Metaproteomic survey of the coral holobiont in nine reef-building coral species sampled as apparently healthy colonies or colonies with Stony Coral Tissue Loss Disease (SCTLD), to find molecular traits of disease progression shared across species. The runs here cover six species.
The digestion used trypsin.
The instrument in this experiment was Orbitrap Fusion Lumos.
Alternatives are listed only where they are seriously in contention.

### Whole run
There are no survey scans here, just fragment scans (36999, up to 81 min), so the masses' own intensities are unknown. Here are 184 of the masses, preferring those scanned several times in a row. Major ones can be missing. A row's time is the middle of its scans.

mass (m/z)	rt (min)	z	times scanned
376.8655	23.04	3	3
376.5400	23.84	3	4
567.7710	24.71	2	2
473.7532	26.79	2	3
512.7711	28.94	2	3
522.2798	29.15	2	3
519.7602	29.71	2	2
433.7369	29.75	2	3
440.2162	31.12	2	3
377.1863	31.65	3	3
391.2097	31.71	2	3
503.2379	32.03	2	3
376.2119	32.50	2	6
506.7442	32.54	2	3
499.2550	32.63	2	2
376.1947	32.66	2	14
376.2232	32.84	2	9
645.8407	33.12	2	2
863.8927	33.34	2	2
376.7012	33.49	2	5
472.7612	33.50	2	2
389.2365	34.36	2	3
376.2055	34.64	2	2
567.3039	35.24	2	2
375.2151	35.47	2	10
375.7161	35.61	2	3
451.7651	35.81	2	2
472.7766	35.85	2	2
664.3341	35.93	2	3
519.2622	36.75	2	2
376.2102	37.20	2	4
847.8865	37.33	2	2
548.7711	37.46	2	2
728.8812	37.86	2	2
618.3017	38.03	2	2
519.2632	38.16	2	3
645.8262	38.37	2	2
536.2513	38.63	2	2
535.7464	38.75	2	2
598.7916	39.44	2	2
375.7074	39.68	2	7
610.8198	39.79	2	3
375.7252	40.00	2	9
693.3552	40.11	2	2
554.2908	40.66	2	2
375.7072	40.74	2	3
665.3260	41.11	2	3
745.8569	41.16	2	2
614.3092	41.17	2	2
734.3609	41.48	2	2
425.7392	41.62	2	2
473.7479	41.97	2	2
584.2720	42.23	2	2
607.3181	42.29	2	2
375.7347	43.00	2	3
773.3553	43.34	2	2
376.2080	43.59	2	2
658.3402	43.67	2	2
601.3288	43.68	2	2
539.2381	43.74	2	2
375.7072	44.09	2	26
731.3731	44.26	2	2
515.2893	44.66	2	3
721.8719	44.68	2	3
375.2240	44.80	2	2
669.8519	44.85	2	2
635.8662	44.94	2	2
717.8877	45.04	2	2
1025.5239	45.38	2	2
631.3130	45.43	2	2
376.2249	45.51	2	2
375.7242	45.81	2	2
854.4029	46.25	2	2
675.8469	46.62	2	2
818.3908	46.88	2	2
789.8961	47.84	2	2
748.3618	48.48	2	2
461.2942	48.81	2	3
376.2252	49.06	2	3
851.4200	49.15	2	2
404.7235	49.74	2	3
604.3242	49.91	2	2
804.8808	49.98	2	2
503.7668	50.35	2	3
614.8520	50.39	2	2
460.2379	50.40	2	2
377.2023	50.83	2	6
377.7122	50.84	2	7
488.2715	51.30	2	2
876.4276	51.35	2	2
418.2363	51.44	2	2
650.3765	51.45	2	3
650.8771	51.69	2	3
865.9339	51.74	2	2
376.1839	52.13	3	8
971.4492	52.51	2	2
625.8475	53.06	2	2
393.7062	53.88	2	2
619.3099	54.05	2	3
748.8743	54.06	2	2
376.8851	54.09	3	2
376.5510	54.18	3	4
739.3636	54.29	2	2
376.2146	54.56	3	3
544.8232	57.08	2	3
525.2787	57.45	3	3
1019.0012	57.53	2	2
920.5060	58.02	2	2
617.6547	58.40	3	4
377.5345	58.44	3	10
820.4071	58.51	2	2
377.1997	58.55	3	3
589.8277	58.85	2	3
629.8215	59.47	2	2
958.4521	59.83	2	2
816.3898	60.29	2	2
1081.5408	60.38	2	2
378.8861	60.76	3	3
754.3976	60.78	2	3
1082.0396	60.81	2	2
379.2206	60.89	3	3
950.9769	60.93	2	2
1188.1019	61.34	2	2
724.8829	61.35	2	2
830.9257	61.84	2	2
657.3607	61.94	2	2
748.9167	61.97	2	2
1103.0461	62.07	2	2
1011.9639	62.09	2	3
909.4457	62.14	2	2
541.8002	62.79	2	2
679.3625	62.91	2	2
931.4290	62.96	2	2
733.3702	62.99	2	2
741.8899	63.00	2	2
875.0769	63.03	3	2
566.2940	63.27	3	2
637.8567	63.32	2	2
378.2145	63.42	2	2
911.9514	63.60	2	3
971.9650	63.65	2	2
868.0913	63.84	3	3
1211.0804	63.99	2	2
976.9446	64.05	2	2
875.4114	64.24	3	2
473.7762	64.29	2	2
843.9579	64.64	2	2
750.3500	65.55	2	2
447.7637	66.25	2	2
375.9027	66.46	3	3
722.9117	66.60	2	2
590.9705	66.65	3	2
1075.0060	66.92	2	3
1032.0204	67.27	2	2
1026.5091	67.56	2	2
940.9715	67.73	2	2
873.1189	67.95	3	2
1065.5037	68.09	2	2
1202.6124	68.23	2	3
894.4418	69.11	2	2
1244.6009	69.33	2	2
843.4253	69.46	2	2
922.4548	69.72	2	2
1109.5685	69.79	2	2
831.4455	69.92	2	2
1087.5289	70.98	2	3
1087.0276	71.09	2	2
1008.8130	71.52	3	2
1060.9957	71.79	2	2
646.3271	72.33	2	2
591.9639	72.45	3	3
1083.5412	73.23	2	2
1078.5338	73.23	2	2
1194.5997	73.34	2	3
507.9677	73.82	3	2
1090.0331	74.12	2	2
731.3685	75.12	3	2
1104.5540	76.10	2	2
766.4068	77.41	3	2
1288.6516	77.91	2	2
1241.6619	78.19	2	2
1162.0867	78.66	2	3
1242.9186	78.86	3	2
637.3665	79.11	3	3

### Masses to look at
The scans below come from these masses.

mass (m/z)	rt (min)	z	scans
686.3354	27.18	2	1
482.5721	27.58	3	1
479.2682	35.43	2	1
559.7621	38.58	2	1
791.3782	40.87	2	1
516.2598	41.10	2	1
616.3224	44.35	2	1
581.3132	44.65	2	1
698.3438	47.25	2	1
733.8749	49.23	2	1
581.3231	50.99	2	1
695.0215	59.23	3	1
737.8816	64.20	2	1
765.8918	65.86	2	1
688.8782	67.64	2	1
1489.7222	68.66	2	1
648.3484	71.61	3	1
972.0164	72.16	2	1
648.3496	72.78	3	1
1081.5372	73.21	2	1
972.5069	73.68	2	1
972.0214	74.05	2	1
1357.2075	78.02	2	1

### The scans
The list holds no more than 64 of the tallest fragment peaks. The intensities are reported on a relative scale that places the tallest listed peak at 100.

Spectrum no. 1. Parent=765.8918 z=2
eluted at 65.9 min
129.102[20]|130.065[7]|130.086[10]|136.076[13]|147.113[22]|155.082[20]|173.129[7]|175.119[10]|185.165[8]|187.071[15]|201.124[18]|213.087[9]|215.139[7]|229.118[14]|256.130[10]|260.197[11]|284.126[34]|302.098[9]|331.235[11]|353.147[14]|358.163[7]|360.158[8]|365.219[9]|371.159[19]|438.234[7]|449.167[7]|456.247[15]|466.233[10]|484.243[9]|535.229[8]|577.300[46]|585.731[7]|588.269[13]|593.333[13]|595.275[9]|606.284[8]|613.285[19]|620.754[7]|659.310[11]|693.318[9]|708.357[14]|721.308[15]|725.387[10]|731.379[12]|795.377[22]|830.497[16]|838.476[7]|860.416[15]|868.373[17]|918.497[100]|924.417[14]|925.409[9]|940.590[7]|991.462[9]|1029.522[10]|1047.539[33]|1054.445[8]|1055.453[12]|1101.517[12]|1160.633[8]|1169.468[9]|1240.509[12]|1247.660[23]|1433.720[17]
Best candidate: PGESLEPLDFDALK (confidence 0.99)
Labelled peaks:
- 129.102: y1-H2O
- 130.086: y1-NH3
- 147.113: y1
- 155.082: b2
- 173.129: int SL-CO
- 187.071: int GE
- 201.124: int SL
- 229.118: int LD
- 256.130: a3
- 260.197: y2
- 284.126: b3
- 331.235: y3
- 353.147: b4-H2O
- 371.159: b4
- 449.167: int DFDA
- 456.247: a5
- 466.233: b5-H2O
- 484.243: b5
- 588.269: int PLDFD
- 593.333: y5
- 595.275: b6-H2O
- 613.285: b6
- 659.310: int PLDFDA
- 708.357: y6
- 918.497: y8
- 1029.522: y9-H2O
- 1047.539: y9
- 1160.633: y10
- 1247.660: y11
- 1433.720: y13

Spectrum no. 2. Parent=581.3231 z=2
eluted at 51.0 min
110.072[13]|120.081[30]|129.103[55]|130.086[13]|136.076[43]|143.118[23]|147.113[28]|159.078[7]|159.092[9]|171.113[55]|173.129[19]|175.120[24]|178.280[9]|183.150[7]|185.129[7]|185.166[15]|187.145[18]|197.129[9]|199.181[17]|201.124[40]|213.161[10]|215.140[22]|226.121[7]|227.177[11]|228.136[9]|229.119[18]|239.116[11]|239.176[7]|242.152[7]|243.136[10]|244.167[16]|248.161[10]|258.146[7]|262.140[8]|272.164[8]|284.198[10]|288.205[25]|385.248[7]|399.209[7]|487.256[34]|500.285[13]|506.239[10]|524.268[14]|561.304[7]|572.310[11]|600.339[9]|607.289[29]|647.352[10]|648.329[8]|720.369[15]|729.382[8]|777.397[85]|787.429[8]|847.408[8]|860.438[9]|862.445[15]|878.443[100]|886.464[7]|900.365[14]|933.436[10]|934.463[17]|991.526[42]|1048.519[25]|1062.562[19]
Best candidate: VALTGLTMAER (confidence 0.99)
Labelled peaks:
- 143.118: a2
- 159.078: int TG
- 171.113: b2
- 175.120: y1
- 185.129: int AL
- 187.145: int LT-CO
- 197.129: int LT-H2O
- 215.140: int LT
- 272.164: int LTG
- 284.198: b3
- 385.248: b4
- 487.256: y9-H2O++
- 506.239: y4
- 572.310: p-H2O++
- 607.289: y5
- 720.369: y6
- 777.397: y7
- 787.429: b8
- 860.438: y8-H2O
- 878.443: y8
- 991.526: y9
- 1062.562: y10

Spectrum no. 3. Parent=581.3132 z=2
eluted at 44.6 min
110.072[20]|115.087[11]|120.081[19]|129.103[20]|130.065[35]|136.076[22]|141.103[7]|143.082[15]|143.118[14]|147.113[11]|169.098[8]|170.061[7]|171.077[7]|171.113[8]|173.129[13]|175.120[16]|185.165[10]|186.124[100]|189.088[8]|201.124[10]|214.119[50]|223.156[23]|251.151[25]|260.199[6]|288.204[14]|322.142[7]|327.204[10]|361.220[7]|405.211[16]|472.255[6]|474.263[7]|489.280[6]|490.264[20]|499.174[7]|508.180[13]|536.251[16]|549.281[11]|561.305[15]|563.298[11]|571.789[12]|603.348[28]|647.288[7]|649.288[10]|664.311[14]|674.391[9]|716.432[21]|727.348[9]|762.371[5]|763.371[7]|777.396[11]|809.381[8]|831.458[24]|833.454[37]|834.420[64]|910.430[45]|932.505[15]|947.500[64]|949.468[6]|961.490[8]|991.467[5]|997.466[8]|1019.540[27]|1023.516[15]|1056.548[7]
Best candidate: AASTDLLEVSR (confidence 0.99)
Labelled peaks:
- 115.087: a2
- 143.082: b2
- 175.120: y1
- 361.220: y3
- 472.255: y4-H2O
- 490.264: y4
- 603.348: y5
- 716.432: y6
- 831.458: y7
- 932.505: y8
- 1019.540: y9

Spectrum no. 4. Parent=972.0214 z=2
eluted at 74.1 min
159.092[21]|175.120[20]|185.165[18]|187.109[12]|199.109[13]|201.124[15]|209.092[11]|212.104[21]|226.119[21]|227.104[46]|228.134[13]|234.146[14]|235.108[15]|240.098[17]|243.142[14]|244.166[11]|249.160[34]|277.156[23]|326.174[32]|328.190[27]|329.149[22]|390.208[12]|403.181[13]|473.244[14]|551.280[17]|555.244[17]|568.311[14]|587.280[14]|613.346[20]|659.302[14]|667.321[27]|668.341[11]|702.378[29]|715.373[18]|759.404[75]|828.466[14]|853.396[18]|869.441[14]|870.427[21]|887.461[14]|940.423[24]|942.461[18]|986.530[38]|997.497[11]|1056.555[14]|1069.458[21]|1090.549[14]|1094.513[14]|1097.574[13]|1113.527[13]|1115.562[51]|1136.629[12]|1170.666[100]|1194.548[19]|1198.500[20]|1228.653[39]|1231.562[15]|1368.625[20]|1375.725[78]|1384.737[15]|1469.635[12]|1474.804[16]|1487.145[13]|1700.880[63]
Best candidate: KNPEVFIEVQGPGSSAGVK (confidence 0.99)
Labelled peaks:
- 212.104: int GPG
- 226.119: b2-NH3
- 228.134: int AGV
- 243.142: b2
- 326.174: int PEV
- 473.244: int PEVF
- 551.280: b5-NH3
- 568.311: b5
- 702.378: y8
- 715.373: b6
- 759.404: y9
- 828.466: b7
- 869.441: y10-H2O
- 870.427: y10-NH3
- 887.461: y10
- 986.530: y11
- 1056.555: b9
- 1097.574: y12-H2O
- 1115.562: y12
- 1228.653: y13
- 1375.725: y14
- 1474.804: y15
- 1700.880: y17

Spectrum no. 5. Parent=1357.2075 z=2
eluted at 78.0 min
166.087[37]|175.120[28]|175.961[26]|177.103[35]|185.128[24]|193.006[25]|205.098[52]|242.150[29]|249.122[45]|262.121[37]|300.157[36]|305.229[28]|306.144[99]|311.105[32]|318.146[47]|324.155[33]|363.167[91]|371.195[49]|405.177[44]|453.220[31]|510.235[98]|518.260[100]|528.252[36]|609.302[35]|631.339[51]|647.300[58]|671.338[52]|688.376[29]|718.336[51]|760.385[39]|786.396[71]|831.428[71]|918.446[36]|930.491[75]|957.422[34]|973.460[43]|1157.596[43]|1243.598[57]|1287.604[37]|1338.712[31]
Best candidate: ALDAFIEAVSGTLQSGDQVALVGFGTF (confidence 0.90)
Labelled peaks:
- 166.087: y1
- 177.103: int GF-CO
- 185.128: b2
- 205.098: int GF
- 242.150: int LQ
- 249.122: y2-H2O
- 300.157: b3
- 306.144: y3-H2O
- 324.155: y3
- 363.167: int GFGT
- 371.195: b4
- 453.220: y4-H2O
- 510.235: y5-H2O
- 518.260: b5
- 528.252: y5
- 609.302: y6-H2O
- 631.339: b6
- 760.385: b7
- 831.428: b8
- 930.491: b9
- 1157.596: b12-H2O

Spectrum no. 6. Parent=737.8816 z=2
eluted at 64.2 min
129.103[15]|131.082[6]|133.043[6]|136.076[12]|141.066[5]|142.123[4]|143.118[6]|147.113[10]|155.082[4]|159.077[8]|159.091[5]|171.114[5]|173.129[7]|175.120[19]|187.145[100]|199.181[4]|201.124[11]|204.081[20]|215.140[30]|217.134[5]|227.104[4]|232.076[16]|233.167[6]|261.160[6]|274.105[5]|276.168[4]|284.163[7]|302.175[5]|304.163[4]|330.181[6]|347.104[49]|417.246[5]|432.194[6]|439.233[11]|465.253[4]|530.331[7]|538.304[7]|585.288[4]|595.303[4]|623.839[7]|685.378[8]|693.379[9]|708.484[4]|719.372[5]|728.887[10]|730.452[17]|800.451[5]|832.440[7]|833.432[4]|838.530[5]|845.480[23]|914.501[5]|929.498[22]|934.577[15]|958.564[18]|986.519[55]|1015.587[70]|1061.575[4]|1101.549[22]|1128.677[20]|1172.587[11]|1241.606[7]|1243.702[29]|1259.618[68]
Best candidate: C[Carbamidomethyl]ADLGLDTVLIER (confidence 0.90)
Labelled peaks:
- 133.043: a1
- 175.120: y1
- 204.081: a2
- 232.076: b2
- 304.163: y2
- 347.104: b3
- 417.246: y3
- 530.331: y4
- 728.887: p-H2O++
- 730.452: y6
- 845.480: y7
- 958.564: y8
- 1015.587: y9
- 1128.677: y10
- 1243.702: y11

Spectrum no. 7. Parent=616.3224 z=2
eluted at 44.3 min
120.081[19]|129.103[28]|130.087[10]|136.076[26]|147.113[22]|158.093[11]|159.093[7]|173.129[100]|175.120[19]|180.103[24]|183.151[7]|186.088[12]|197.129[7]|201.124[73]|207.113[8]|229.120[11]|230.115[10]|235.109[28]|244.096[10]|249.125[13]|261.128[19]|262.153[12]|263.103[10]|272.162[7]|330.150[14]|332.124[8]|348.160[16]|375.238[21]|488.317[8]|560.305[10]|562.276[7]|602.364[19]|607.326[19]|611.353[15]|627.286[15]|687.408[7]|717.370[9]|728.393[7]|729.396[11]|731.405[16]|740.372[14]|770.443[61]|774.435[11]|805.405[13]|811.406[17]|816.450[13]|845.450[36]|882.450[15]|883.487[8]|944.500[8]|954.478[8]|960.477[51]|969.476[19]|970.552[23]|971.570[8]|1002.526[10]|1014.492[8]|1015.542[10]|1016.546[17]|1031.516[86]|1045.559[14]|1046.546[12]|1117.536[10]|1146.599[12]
Best candidate: SLADNENILSR (confidence 0.99)
Labelled peaks:
- 158.093: y1-NH3
- 173.129: a2
- 175.120: y1
- 201.124: b2
- 262.153: y2
- 272.162: b3
- 375.238: y3
- 488.317: y4
- 602.364: y5
- 731.405: y6
- 845.450: y7
- 960.477: y8
- 1014.492: y9-NH3
- 1031.516: y9

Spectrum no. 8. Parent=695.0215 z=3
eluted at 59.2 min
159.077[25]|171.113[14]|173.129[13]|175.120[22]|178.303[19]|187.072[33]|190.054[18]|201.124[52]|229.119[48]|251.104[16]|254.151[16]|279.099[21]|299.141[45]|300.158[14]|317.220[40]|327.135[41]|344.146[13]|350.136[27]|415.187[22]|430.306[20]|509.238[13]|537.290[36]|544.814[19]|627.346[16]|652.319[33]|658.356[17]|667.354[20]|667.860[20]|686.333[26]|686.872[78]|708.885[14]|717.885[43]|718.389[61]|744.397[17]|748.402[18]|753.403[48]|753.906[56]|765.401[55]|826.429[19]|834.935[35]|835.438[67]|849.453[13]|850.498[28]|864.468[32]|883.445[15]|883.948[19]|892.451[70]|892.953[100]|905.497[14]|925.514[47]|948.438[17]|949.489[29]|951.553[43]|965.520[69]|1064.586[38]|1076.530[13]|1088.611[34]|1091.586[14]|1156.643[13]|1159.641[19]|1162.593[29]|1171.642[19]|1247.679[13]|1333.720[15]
Best candidate: ADIDYATSSAHTTYGVIGIK (confidence 0.99)
Labelled peaks:
- 159.077: a2
- 187.072: b2
- 300.158: b3
- 317.220: y3
- 344.146: int DID
- 350.136: int DYA
- 415.187: b4
- 430.306: y4
- 544.814: y10++
- 658.356: y13-H2O++
- 667.354: y13++
- 667.860: y13++ isotope
- 708.885: y14-H2O++
- 717.885: y14++
- 718.389: y14++ isotope
- 744.397: y15-H2O++
- 753.403: y15++
- 753.906: y15++ isotope
- 826.429: y16-NH3++
- 834.935: y16++
- 835.438: y16++ isotope
- 850.498: y8
- 883.445: y17-H2O++
- 883.948: y17-NH3++
- 892.451: y17++
- 892.953: y17++ isotope
- 951.553: y9
- 1088.611: y10
- 1159.641: y11
- 1333.720: y13

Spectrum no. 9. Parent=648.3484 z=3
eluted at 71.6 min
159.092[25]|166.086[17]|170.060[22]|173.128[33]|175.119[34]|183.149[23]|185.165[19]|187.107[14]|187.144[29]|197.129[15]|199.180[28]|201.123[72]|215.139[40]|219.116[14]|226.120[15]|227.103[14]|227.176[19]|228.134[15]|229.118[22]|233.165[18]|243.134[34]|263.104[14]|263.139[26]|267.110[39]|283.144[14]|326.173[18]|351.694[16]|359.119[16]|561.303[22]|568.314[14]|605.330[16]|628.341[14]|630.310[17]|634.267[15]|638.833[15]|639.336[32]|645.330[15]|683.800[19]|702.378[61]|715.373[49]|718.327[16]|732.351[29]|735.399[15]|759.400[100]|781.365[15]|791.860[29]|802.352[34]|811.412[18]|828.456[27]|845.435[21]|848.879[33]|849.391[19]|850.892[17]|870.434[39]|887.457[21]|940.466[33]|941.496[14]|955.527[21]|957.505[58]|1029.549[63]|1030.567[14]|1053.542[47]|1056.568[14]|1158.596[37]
The same neutral mass as scan 4, in a different charge state, but 2 min earlier. Shared peaks include that scan's b5, b6, b7, b9, y8, y9 and y10.
Best candidate: KNPEVFIEVQGPGSSAGVK (confidence 0.90)
Labelled peaks:
- 226.120: b2-NH3
- 228.134: int AGV
- 326.173: int PEV
- 351.694: y8++
- 568.314: b5
- 605.330: y7
- 702.378: y8
- 715.373: b6
- 759.400: y9
- 828.456: b7
- 870.434: y10-NH3
- 887.457: y10
- 940.466: b8-NH3
- 957.505: b8
- 1056.568: b9

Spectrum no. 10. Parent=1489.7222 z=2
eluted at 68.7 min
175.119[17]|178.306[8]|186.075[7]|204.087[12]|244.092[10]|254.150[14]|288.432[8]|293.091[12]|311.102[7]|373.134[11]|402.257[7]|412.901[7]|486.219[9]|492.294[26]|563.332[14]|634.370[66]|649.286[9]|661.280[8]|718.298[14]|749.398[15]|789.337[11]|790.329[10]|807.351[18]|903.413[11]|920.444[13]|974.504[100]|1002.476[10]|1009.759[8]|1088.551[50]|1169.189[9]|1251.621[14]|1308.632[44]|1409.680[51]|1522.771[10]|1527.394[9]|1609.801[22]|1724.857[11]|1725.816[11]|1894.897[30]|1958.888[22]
Best candidate: ASLYNEELVSMDTITGYNPQDAAGFIR with an M+3 precursor (confidence 0.99)
Labelled peaks:
- 175.119: y1
- 244.092: int NE
- 254.150: b3-H2O
- 373.134: int NEE
- 486.219: int NEEL
- 492.294: y4
- 563.332: y5
- 634.370: y6
- 661.280: b6-NH3
- 749.398: y7
- 789.337: b7-H2O
- 790.329: b7-NH3
- 807.351: b7
- 903.413: b8-NH3
- 920.444: b8
- 974.504: y9
- 1002.476: b9-NH3
- 1088.551: y10
- 1251.621: y11
- 1308.632: y12
- 1409.680: y13
- 1522.771: y14

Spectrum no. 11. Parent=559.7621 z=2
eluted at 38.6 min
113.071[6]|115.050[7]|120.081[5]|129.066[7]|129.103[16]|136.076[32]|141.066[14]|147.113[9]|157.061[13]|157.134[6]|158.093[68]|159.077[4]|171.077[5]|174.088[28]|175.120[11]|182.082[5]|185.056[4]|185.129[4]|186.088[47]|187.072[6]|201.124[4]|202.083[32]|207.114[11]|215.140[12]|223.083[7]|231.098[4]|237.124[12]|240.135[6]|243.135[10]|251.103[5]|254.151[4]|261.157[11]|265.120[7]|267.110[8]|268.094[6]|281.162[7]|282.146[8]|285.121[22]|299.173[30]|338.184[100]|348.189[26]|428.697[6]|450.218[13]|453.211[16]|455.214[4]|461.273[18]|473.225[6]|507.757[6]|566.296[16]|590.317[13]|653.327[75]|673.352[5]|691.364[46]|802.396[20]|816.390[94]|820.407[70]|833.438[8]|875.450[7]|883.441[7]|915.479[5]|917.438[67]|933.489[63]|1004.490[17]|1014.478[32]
Best candidate: NSTYSLN[Deamidated]YR (confidence 0.99)
Labelled peaks:
- 136.076: imm Y
- 158.093: y1-NH3
- 174.088: a2
- 175.120: y1
- 185.056: b2-NH3
- 201.124: int SL
- 202.083: b2
- 237.124: int TY-CO
- 251.103: int YS
- 265.120: int TY
- 285.121: b3-H2O
- 338.184: y2
- 450.218: y7-H2O++
- 453.211: y3
- 566.296: y4
- 653.327: y5
- 816.390: y6
- 917.438: y7

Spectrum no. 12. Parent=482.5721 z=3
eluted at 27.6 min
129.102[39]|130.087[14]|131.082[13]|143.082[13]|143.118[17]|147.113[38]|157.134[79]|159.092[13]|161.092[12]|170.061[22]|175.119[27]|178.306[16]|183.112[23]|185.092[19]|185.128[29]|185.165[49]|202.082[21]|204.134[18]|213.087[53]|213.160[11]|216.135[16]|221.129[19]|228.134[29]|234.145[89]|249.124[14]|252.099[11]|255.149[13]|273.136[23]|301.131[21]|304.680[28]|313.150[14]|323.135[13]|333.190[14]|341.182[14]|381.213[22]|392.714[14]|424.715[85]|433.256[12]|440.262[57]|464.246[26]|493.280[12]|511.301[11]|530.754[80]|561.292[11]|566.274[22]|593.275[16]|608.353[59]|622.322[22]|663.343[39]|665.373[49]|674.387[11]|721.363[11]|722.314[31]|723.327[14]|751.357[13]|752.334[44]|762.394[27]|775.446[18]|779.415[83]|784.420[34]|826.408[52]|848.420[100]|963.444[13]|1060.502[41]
Best candidate: INSAPDPEEAM[Oxidation]KK (confidence 0.99)
Labelled peaks:
- 129.102: y1-H2O
- 130.087: y1-NH3
- 147.113: y1
- 228.134: b2
- 392.714: y7-CH4SO++
- 424.715: y7++
- 493.280: y4
- 530.754: y9++
- 566.274: y10++
- 622.322: y5
- 751.357: y6
- 784.420: y7-CH4SO
- 848.420: y7
- 963.444: y8
- 1060.502: y9

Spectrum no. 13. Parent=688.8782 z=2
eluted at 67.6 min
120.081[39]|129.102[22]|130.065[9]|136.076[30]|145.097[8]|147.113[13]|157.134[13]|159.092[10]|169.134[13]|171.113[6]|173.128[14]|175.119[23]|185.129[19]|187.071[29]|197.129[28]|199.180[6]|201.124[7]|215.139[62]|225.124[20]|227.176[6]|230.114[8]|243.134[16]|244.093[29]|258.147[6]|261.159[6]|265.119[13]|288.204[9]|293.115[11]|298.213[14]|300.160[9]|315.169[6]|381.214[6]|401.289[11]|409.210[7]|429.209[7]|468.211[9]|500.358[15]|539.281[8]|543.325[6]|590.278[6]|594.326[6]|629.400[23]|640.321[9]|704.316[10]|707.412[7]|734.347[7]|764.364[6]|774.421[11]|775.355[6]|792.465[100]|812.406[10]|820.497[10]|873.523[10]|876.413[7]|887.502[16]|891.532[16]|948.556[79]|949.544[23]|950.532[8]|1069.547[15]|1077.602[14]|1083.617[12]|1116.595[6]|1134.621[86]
Best candidate: ELGEGVYEVILR (confidence 0.99)
Labelled peaks:
- 136.076: imm Y
- 171.113: int LG
- 175.119: y1
- 187.071: int GE
- 199.180: int IL-CO
- 215.139: a2
- 225.124: b2-H2O
- 227.176: int IL
- 243.134: b2
- 244.093: int GEG
- 265.119: int YE-CO
- 288.204: y2
- 293.115: int YE
- 300.160: b3
- 401.289: y3
- 468.211: b5-H2O
- 500.358: y4
- 629.400: y5
- 792.465: y6
- 873.523: y7-H2O
- 891.532: y7
- 948.556: y8
- 1077.602: y9
- 1134.621: y10

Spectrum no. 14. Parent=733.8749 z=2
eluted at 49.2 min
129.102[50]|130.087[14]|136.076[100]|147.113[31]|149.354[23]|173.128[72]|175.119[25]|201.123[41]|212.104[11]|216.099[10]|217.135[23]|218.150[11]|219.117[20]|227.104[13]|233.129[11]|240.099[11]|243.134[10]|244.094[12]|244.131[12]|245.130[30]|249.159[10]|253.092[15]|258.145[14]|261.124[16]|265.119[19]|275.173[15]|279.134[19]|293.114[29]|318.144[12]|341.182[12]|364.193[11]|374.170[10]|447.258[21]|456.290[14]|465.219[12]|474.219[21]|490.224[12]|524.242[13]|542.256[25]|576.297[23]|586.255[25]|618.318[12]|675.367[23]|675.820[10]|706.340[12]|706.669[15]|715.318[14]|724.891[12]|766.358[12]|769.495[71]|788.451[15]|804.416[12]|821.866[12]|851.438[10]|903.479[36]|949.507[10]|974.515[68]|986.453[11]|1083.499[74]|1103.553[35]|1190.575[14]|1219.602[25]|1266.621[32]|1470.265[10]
Best candidate: SLYEADLVETAQK (confidence 0.99)
Labelled peaks:
- 129.102: y1-H2O
- 130.087: y1-NH3
- 136.076: imm Y
- 147.113: y1
- 173.128: a2
- 201.123: b2
- 258.145: y2-NH3
- 275.173: y2
- 447.258: y4
- 576.297: y5
- 675.367: y6
- 788.451: y7
- 903.479: y8
- 974.515: y9
- 1103.553: y10
- 1266.621: y11

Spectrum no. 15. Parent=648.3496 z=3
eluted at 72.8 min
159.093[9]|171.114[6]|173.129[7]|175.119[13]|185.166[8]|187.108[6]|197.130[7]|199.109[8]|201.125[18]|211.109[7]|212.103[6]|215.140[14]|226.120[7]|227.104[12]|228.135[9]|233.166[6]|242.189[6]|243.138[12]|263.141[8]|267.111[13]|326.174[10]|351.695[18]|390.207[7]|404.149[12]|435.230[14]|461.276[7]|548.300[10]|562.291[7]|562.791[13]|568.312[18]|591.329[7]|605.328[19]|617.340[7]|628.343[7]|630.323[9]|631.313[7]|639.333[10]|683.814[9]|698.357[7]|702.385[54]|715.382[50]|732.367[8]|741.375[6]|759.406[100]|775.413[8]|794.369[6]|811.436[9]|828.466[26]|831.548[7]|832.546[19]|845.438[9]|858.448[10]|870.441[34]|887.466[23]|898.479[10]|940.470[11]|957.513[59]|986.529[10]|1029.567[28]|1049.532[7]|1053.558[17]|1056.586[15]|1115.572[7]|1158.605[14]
Same neutral mass as scan 4, in a different charge state. The peaks in common include that scan's b5, b6, b7, y8, y9, y10, y11 and y12.
Best candidate: KNPEVFIEVQGPGSSAGVK (confidence 0.99)
Labelled peaks:
- 199.109: int PE-CO
- 212.103: int NP
- 215.140: int IE-CO
- 226.120: b2-NH3
- 227.104: int PE
- 228.135: int VQ
- 243.138: int IE
- 326.174: int PEV
- 351.695: y8++
- 390.207: int FIE
- 435.230: y10-H2O++
- 461.276: y5
- 548.300: y6
- 568.312: b5
- 605.328: y7
- 698.357: b6-NH3
- 702.385: y8
- 715.382: b6
- 759.406: y9
- 811.436: b7-NH3
- 828.466: b7
- 870.441: y10-NH3
- 887.466: y10
- 940.470: b8-NH3
- 957.513: b8
- 986.529: y11
- 1056.586: b9
- 1115.572: y12

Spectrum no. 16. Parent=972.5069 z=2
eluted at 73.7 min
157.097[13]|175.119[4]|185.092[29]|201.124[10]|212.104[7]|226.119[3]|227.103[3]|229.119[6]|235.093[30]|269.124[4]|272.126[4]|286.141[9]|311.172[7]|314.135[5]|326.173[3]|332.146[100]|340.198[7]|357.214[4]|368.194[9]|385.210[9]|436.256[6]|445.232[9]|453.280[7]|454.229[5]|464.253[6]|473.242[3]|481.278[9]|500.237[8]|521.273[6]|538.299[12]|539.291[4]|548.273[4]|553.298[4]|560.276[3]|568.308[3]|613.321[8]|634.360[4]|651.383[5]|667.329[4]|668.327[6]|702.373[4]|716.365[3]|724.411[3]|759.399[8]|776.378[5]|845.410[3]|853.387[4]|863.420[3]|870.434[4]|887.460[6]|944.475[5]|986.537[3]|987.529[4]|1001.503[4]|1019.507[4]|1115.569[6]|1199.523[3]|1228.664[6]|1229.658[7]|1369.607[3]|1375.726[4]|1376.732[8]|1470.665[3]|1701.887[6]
Best candidate: KN[Deamidated]PEVFIEVQGPGSSAGVK (confidence 0.45)
Labelled peaks:
- 226.119: b2-H2O
- 227.103: b2-NH3
- 357.214: y4-NH3
- 702.373: y8
- 716.365: b6
- 759.399: y9
- 870.434: y10-NH3
- 887.460: y10
- 986.537: y11
- 1115.569: y12
- 1228.664: y13
- 1229.658: y13 isotope
- 1375.726: y14

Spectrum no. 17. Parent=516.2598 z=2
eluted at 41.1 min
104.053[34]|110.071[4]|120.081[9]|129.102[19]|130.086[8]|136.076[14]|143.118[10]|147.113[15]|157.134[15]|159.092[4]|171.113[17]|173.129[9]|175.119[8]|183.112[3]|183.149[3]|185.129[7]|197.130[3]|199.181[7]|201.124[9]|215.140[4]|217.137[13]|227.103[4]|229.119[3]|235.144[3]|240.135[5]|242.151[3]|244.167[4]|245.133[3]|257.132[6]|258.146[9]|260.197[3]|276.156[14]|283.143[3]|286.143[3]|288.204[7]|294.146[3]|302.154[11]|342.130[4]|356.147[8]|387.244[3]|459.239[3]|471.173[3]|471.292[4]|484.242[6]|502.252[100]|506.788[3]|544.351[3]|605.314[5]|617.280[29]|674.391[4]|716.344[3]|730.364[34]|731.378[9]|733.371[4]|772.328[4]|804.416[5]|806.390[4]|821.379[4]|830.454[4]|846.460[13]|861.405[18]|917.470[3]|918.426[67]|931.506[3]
Best candidate: LGMIDPEEK (confidence 0.99)
Labelled peaks:
- 104.053: imm M
- 129.102: y1-H2O
- 130.086: y1-NH3
- 143.118: a2
- 147.113: y1
- 171.113: b2
- 201.124: int ID-CO
- 217.137: int MI-CO
- 227.103: int PE
- 229.119: int ID
- 245.133: int MI
- 258.146: y2-H2O
- 276.156: y2
- 302.154: b3
- 342.130: int DPE
- 356.147: int PEE
- 471.173: int DPEE
- 484.242: y4-H2O
- 502.252: y4
- 617.280: y5
- 730.364: y6
- 861.405: y7
- 918.426: y8

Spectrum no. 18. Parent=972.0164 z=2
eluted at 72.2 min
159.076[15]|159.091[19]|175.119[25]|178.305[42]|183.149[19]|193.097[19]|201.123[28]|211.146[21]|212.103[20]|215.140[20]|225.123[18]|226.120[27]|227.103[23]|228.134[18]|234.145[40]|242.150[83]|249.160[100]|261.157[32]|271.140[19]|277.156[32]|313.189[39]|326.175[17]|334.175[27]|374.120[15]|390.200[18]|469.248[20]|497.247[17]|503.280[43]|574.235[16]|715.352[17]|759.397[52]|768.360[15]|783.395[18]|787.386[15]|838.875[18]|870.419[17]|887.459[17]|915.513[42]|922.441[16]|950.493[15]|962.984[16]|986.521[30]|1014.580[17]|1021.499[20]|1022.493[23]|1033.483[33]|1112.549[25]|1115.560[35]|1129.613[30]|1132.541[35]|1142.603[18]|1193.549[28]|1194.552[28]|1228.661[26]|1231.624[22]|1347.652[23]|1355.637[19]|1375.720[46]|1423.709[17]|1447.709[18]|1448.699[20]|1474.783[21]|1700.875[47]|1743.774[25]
Same neutral mass as scan 15, at another charge. Shared peaks include scan 15's y9, y10, y11 and y12.
Best candidate: KNPEVFIEVQGPGSSAGVK (confidence 0.90)
Labelled peaks:
- 226.120: b2-NH3
- 469.248: b4
- 759.397: y9
- 870.419: y10-NH3
- 887.459: y10
- 986.521: y11
- 1115.560: y12
- 1228.661: y13
- 1375.720: y14
- 1474.783: y15
- 1700.875: y17

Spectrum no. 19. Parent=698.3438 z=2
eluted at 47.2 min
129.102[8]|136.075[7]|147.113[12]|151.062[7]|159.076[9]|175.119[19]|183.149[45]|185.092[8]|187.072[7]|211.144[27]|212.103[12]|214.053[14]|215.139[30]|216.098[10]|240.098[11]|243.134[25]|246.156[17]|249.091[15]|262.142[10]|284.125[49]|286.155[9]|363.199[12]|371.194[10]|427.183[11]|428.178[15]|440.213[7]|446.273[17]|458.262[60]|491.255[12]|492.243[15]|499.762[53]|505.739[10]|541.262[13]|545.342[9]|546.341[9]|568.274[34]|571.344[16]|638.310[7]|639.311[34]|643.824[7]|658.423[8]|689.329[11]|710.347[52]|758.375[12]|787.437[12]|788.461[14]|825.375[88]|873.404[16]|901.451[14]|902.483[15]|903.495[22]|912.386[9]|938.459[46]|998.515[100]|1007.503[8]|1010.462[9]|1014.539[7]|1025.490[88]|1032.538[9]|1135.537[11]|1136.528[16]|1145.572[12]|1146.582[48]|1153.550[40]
Best candidate: LEQSLDAFETSR (confidence 0.99)
Labelled peaks:
- 175.119: y1
- 215.139: a2
- 243.134: b2
- 363.199: y3
- 371.194: b3
- 440.213: b4-H2O
- 492.243: y4
- 568.274: y10-H2O++
- 639.311: y5
- 710.347: y6
- 825.375: y7
- 938.459: y8
- 1025.490: y9
- 1135.537: y10-H2O
- 1136.528: y10-NH3
- 1153.550: y10

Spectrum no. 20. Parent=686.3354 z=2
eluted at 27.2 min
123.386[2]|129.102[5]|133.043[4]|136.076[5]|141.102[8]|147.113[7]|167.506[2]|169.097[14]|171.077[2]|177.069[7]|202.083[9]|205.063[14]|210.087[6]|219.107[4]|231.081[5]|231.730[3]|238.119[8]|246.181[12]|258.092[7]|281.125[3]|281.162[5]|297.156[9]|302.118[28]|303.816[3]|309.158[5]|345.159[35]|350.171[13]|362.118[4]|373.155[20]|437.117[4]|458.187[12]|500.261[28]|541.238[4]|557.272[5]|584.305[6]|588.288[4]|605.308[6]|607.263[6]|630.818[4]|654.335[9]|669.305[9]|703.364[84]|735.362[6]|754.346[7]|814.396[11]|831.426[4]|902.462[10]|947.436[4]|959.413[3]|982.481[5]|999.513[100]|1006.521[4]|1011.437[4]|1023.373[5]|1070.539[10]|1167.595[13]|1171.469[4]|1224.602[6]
Best candidate: M[Oxidation]GPAPAQPGTSN[Deamidated]VK (confidence 0.95)
Labelled peaks:
- 129.102: y1-H2O
- 141.102: int PA-CO
- 147.113: y1
- 169.097: int PA
- 177.069: a2
- 205.063: b2
- 238.119: b3-CH4SO
- 246.181: y2
- 297.156: int PAQ
- 302.118: b3
- 309.158: b4-CH4SO
- 345.159: a4
- 373.155: b4
- 458.187: int PGTSN[Deamidated]
- 500.261: y10++
- 541.238: b6
- 584.305: y12++
- 605.308: b7-CH4SO
- 654.335: p-CH4SO++
- 669.305: b7
- 703.364: y7
- 814.396: y8-NH3
- 831.426: y8
- 902.462: y9
- 982.481: y10-NH3
- 999.513: y10
- 1070.539: y11
- 1167.595: y12

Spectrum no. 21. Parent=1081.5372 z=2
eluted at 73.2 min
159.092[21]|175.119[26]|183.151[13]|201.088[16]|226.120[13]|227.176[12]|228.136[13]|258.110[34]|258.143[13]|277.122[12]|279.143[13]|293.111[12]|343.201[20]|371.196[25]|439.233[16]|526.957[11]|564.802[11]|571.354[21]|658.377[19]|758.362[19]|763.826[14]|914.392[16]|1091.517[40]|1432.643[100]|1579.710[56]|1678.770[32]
Best candidate: GAEIIVFPEDGIYGFDYTR (confidence 0.90)
Labelled peaks:
- 175.119: y1
- 201.088: int AE
- 227.176: int II
- 258.110: b3
- 343.201: a4
- 371.196: b4
- 439.233: y3
- 1091.517: y9
- 1432.643: y12
- 1579.710: y13
- 1678.770: y14

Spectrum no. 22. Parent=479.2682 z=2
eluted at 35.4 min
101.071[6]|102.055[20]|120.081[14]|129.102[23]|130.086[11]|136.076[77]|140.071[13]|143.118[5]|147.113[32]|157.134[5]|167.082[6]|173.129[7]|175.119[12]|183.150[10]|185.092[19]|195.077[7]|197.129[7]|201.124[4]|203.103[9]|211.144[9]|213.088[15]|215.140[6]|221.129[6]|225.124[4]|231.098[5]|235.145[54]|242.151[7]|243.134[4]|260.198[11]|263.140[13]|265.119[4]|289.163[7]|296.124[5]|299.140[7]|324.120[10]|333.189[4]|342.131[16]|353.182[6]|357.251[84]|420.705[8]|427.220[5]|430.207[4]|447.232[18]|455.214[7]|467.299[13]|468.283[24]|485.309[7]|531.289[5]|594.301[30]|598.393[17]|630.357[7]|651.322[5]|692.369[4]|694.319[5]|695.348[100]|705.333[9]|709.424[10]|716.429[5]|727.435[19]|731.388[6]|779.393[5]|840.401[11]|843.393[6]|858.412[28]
Best candidate: ETELQPLK (confidence 0.99)
Labelled peaks:
- 101.071: imm Q
- 102.055: a1
- 129.102: y1-H2O
- 130.086: y1-NH3
- 147.113: y1
- 203.103: a2
- 213.088: b2-H2O
- 231.098: b2
- 260.198: y2
- 342.131: b3-H2O
- 357.251: y3
- 455.214: b4-H2O
- 467.299: y4-H2O
- 468.283: y4-NH3
- 485.309: y4
- 598.393: y5
- 709.424: y6-H2O
- 727.435: y6

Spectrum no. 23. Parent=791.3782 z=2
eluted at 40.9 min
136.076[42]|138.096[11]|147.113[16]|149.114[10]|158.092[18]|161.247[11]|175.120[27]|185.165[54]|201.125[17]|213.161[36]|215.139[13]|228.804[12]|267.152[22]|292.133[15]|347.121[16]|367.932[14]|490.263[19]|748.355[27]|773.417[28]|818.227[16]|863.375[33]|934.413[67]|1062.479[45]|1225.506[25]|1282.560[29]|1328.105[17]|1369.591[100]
Best candidate: LVSGYQADEESLDR (confidence 0.75)
Labelled peaks:
- 136.076: imm Y
- 158.092: y1-NH3
- 175.120: y1
- 185.165: a2
- 201.125: int SL
- 213.161: b2
- 292.133: int YQ
- 490.263: y4
- 748.355: y6
- 863.375: y7
- 934.413: y8
- 1062.479: y9
- 1282.560: y11
- 1369.591: y12

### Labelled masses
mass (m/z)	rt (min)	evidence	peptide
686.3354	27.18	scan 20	M[Oxidation]GPAPAQPGTSN[Deamidated]VK
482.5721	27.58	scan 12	INSAPDPEEAM[Oxidation]KK
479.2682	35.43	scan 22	ETELQPLK
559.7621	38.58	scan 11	NSTYSLN[Deamidated]YR
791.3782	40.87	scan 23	LVSGYQADEESLDR (uncertain)
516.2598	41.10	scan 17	LGMIDPEEK
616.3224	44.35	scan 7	SLADNENILSR
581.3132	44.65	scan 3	AASTDLLEVSR
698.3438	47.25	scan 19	LEQSLDAFETSR
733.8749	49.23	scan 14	SLYEADLVETAQK
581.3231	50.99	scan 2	VALTGLTMAER
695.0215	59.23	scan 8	ADIDYATSSAHTTYGVIGIK
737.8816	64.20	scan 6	C[Carbamidomethyl]ADLGLDTVLIER
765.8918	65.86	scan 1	PGESLEPLDFDALK
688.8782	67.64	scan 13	ELGEGVYEVILR
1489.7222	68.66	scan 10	ASLYNEELVSMDTITGYNPQDAAGFIR with an M+3 precursor
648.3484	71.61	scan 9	KNPEVFIEVQGPGSSAGVK
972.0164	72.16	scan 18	KNPEVFIEVQGPGSSAGVK
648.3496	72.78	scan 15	KNPEVFIEVQGPGSSAGVK
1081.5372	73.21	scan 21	GAEIIVFPEDGIYGFDYTR
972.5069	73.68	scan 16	KN[Deamidated]PEVFIEVQGPGSSAGVK (only a guess)
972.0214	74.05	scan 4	KNPEVFIEVQGPGSSAGVK
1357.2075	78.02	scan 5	ALDAFIEAVSGTLQSGDQVALVGFGTF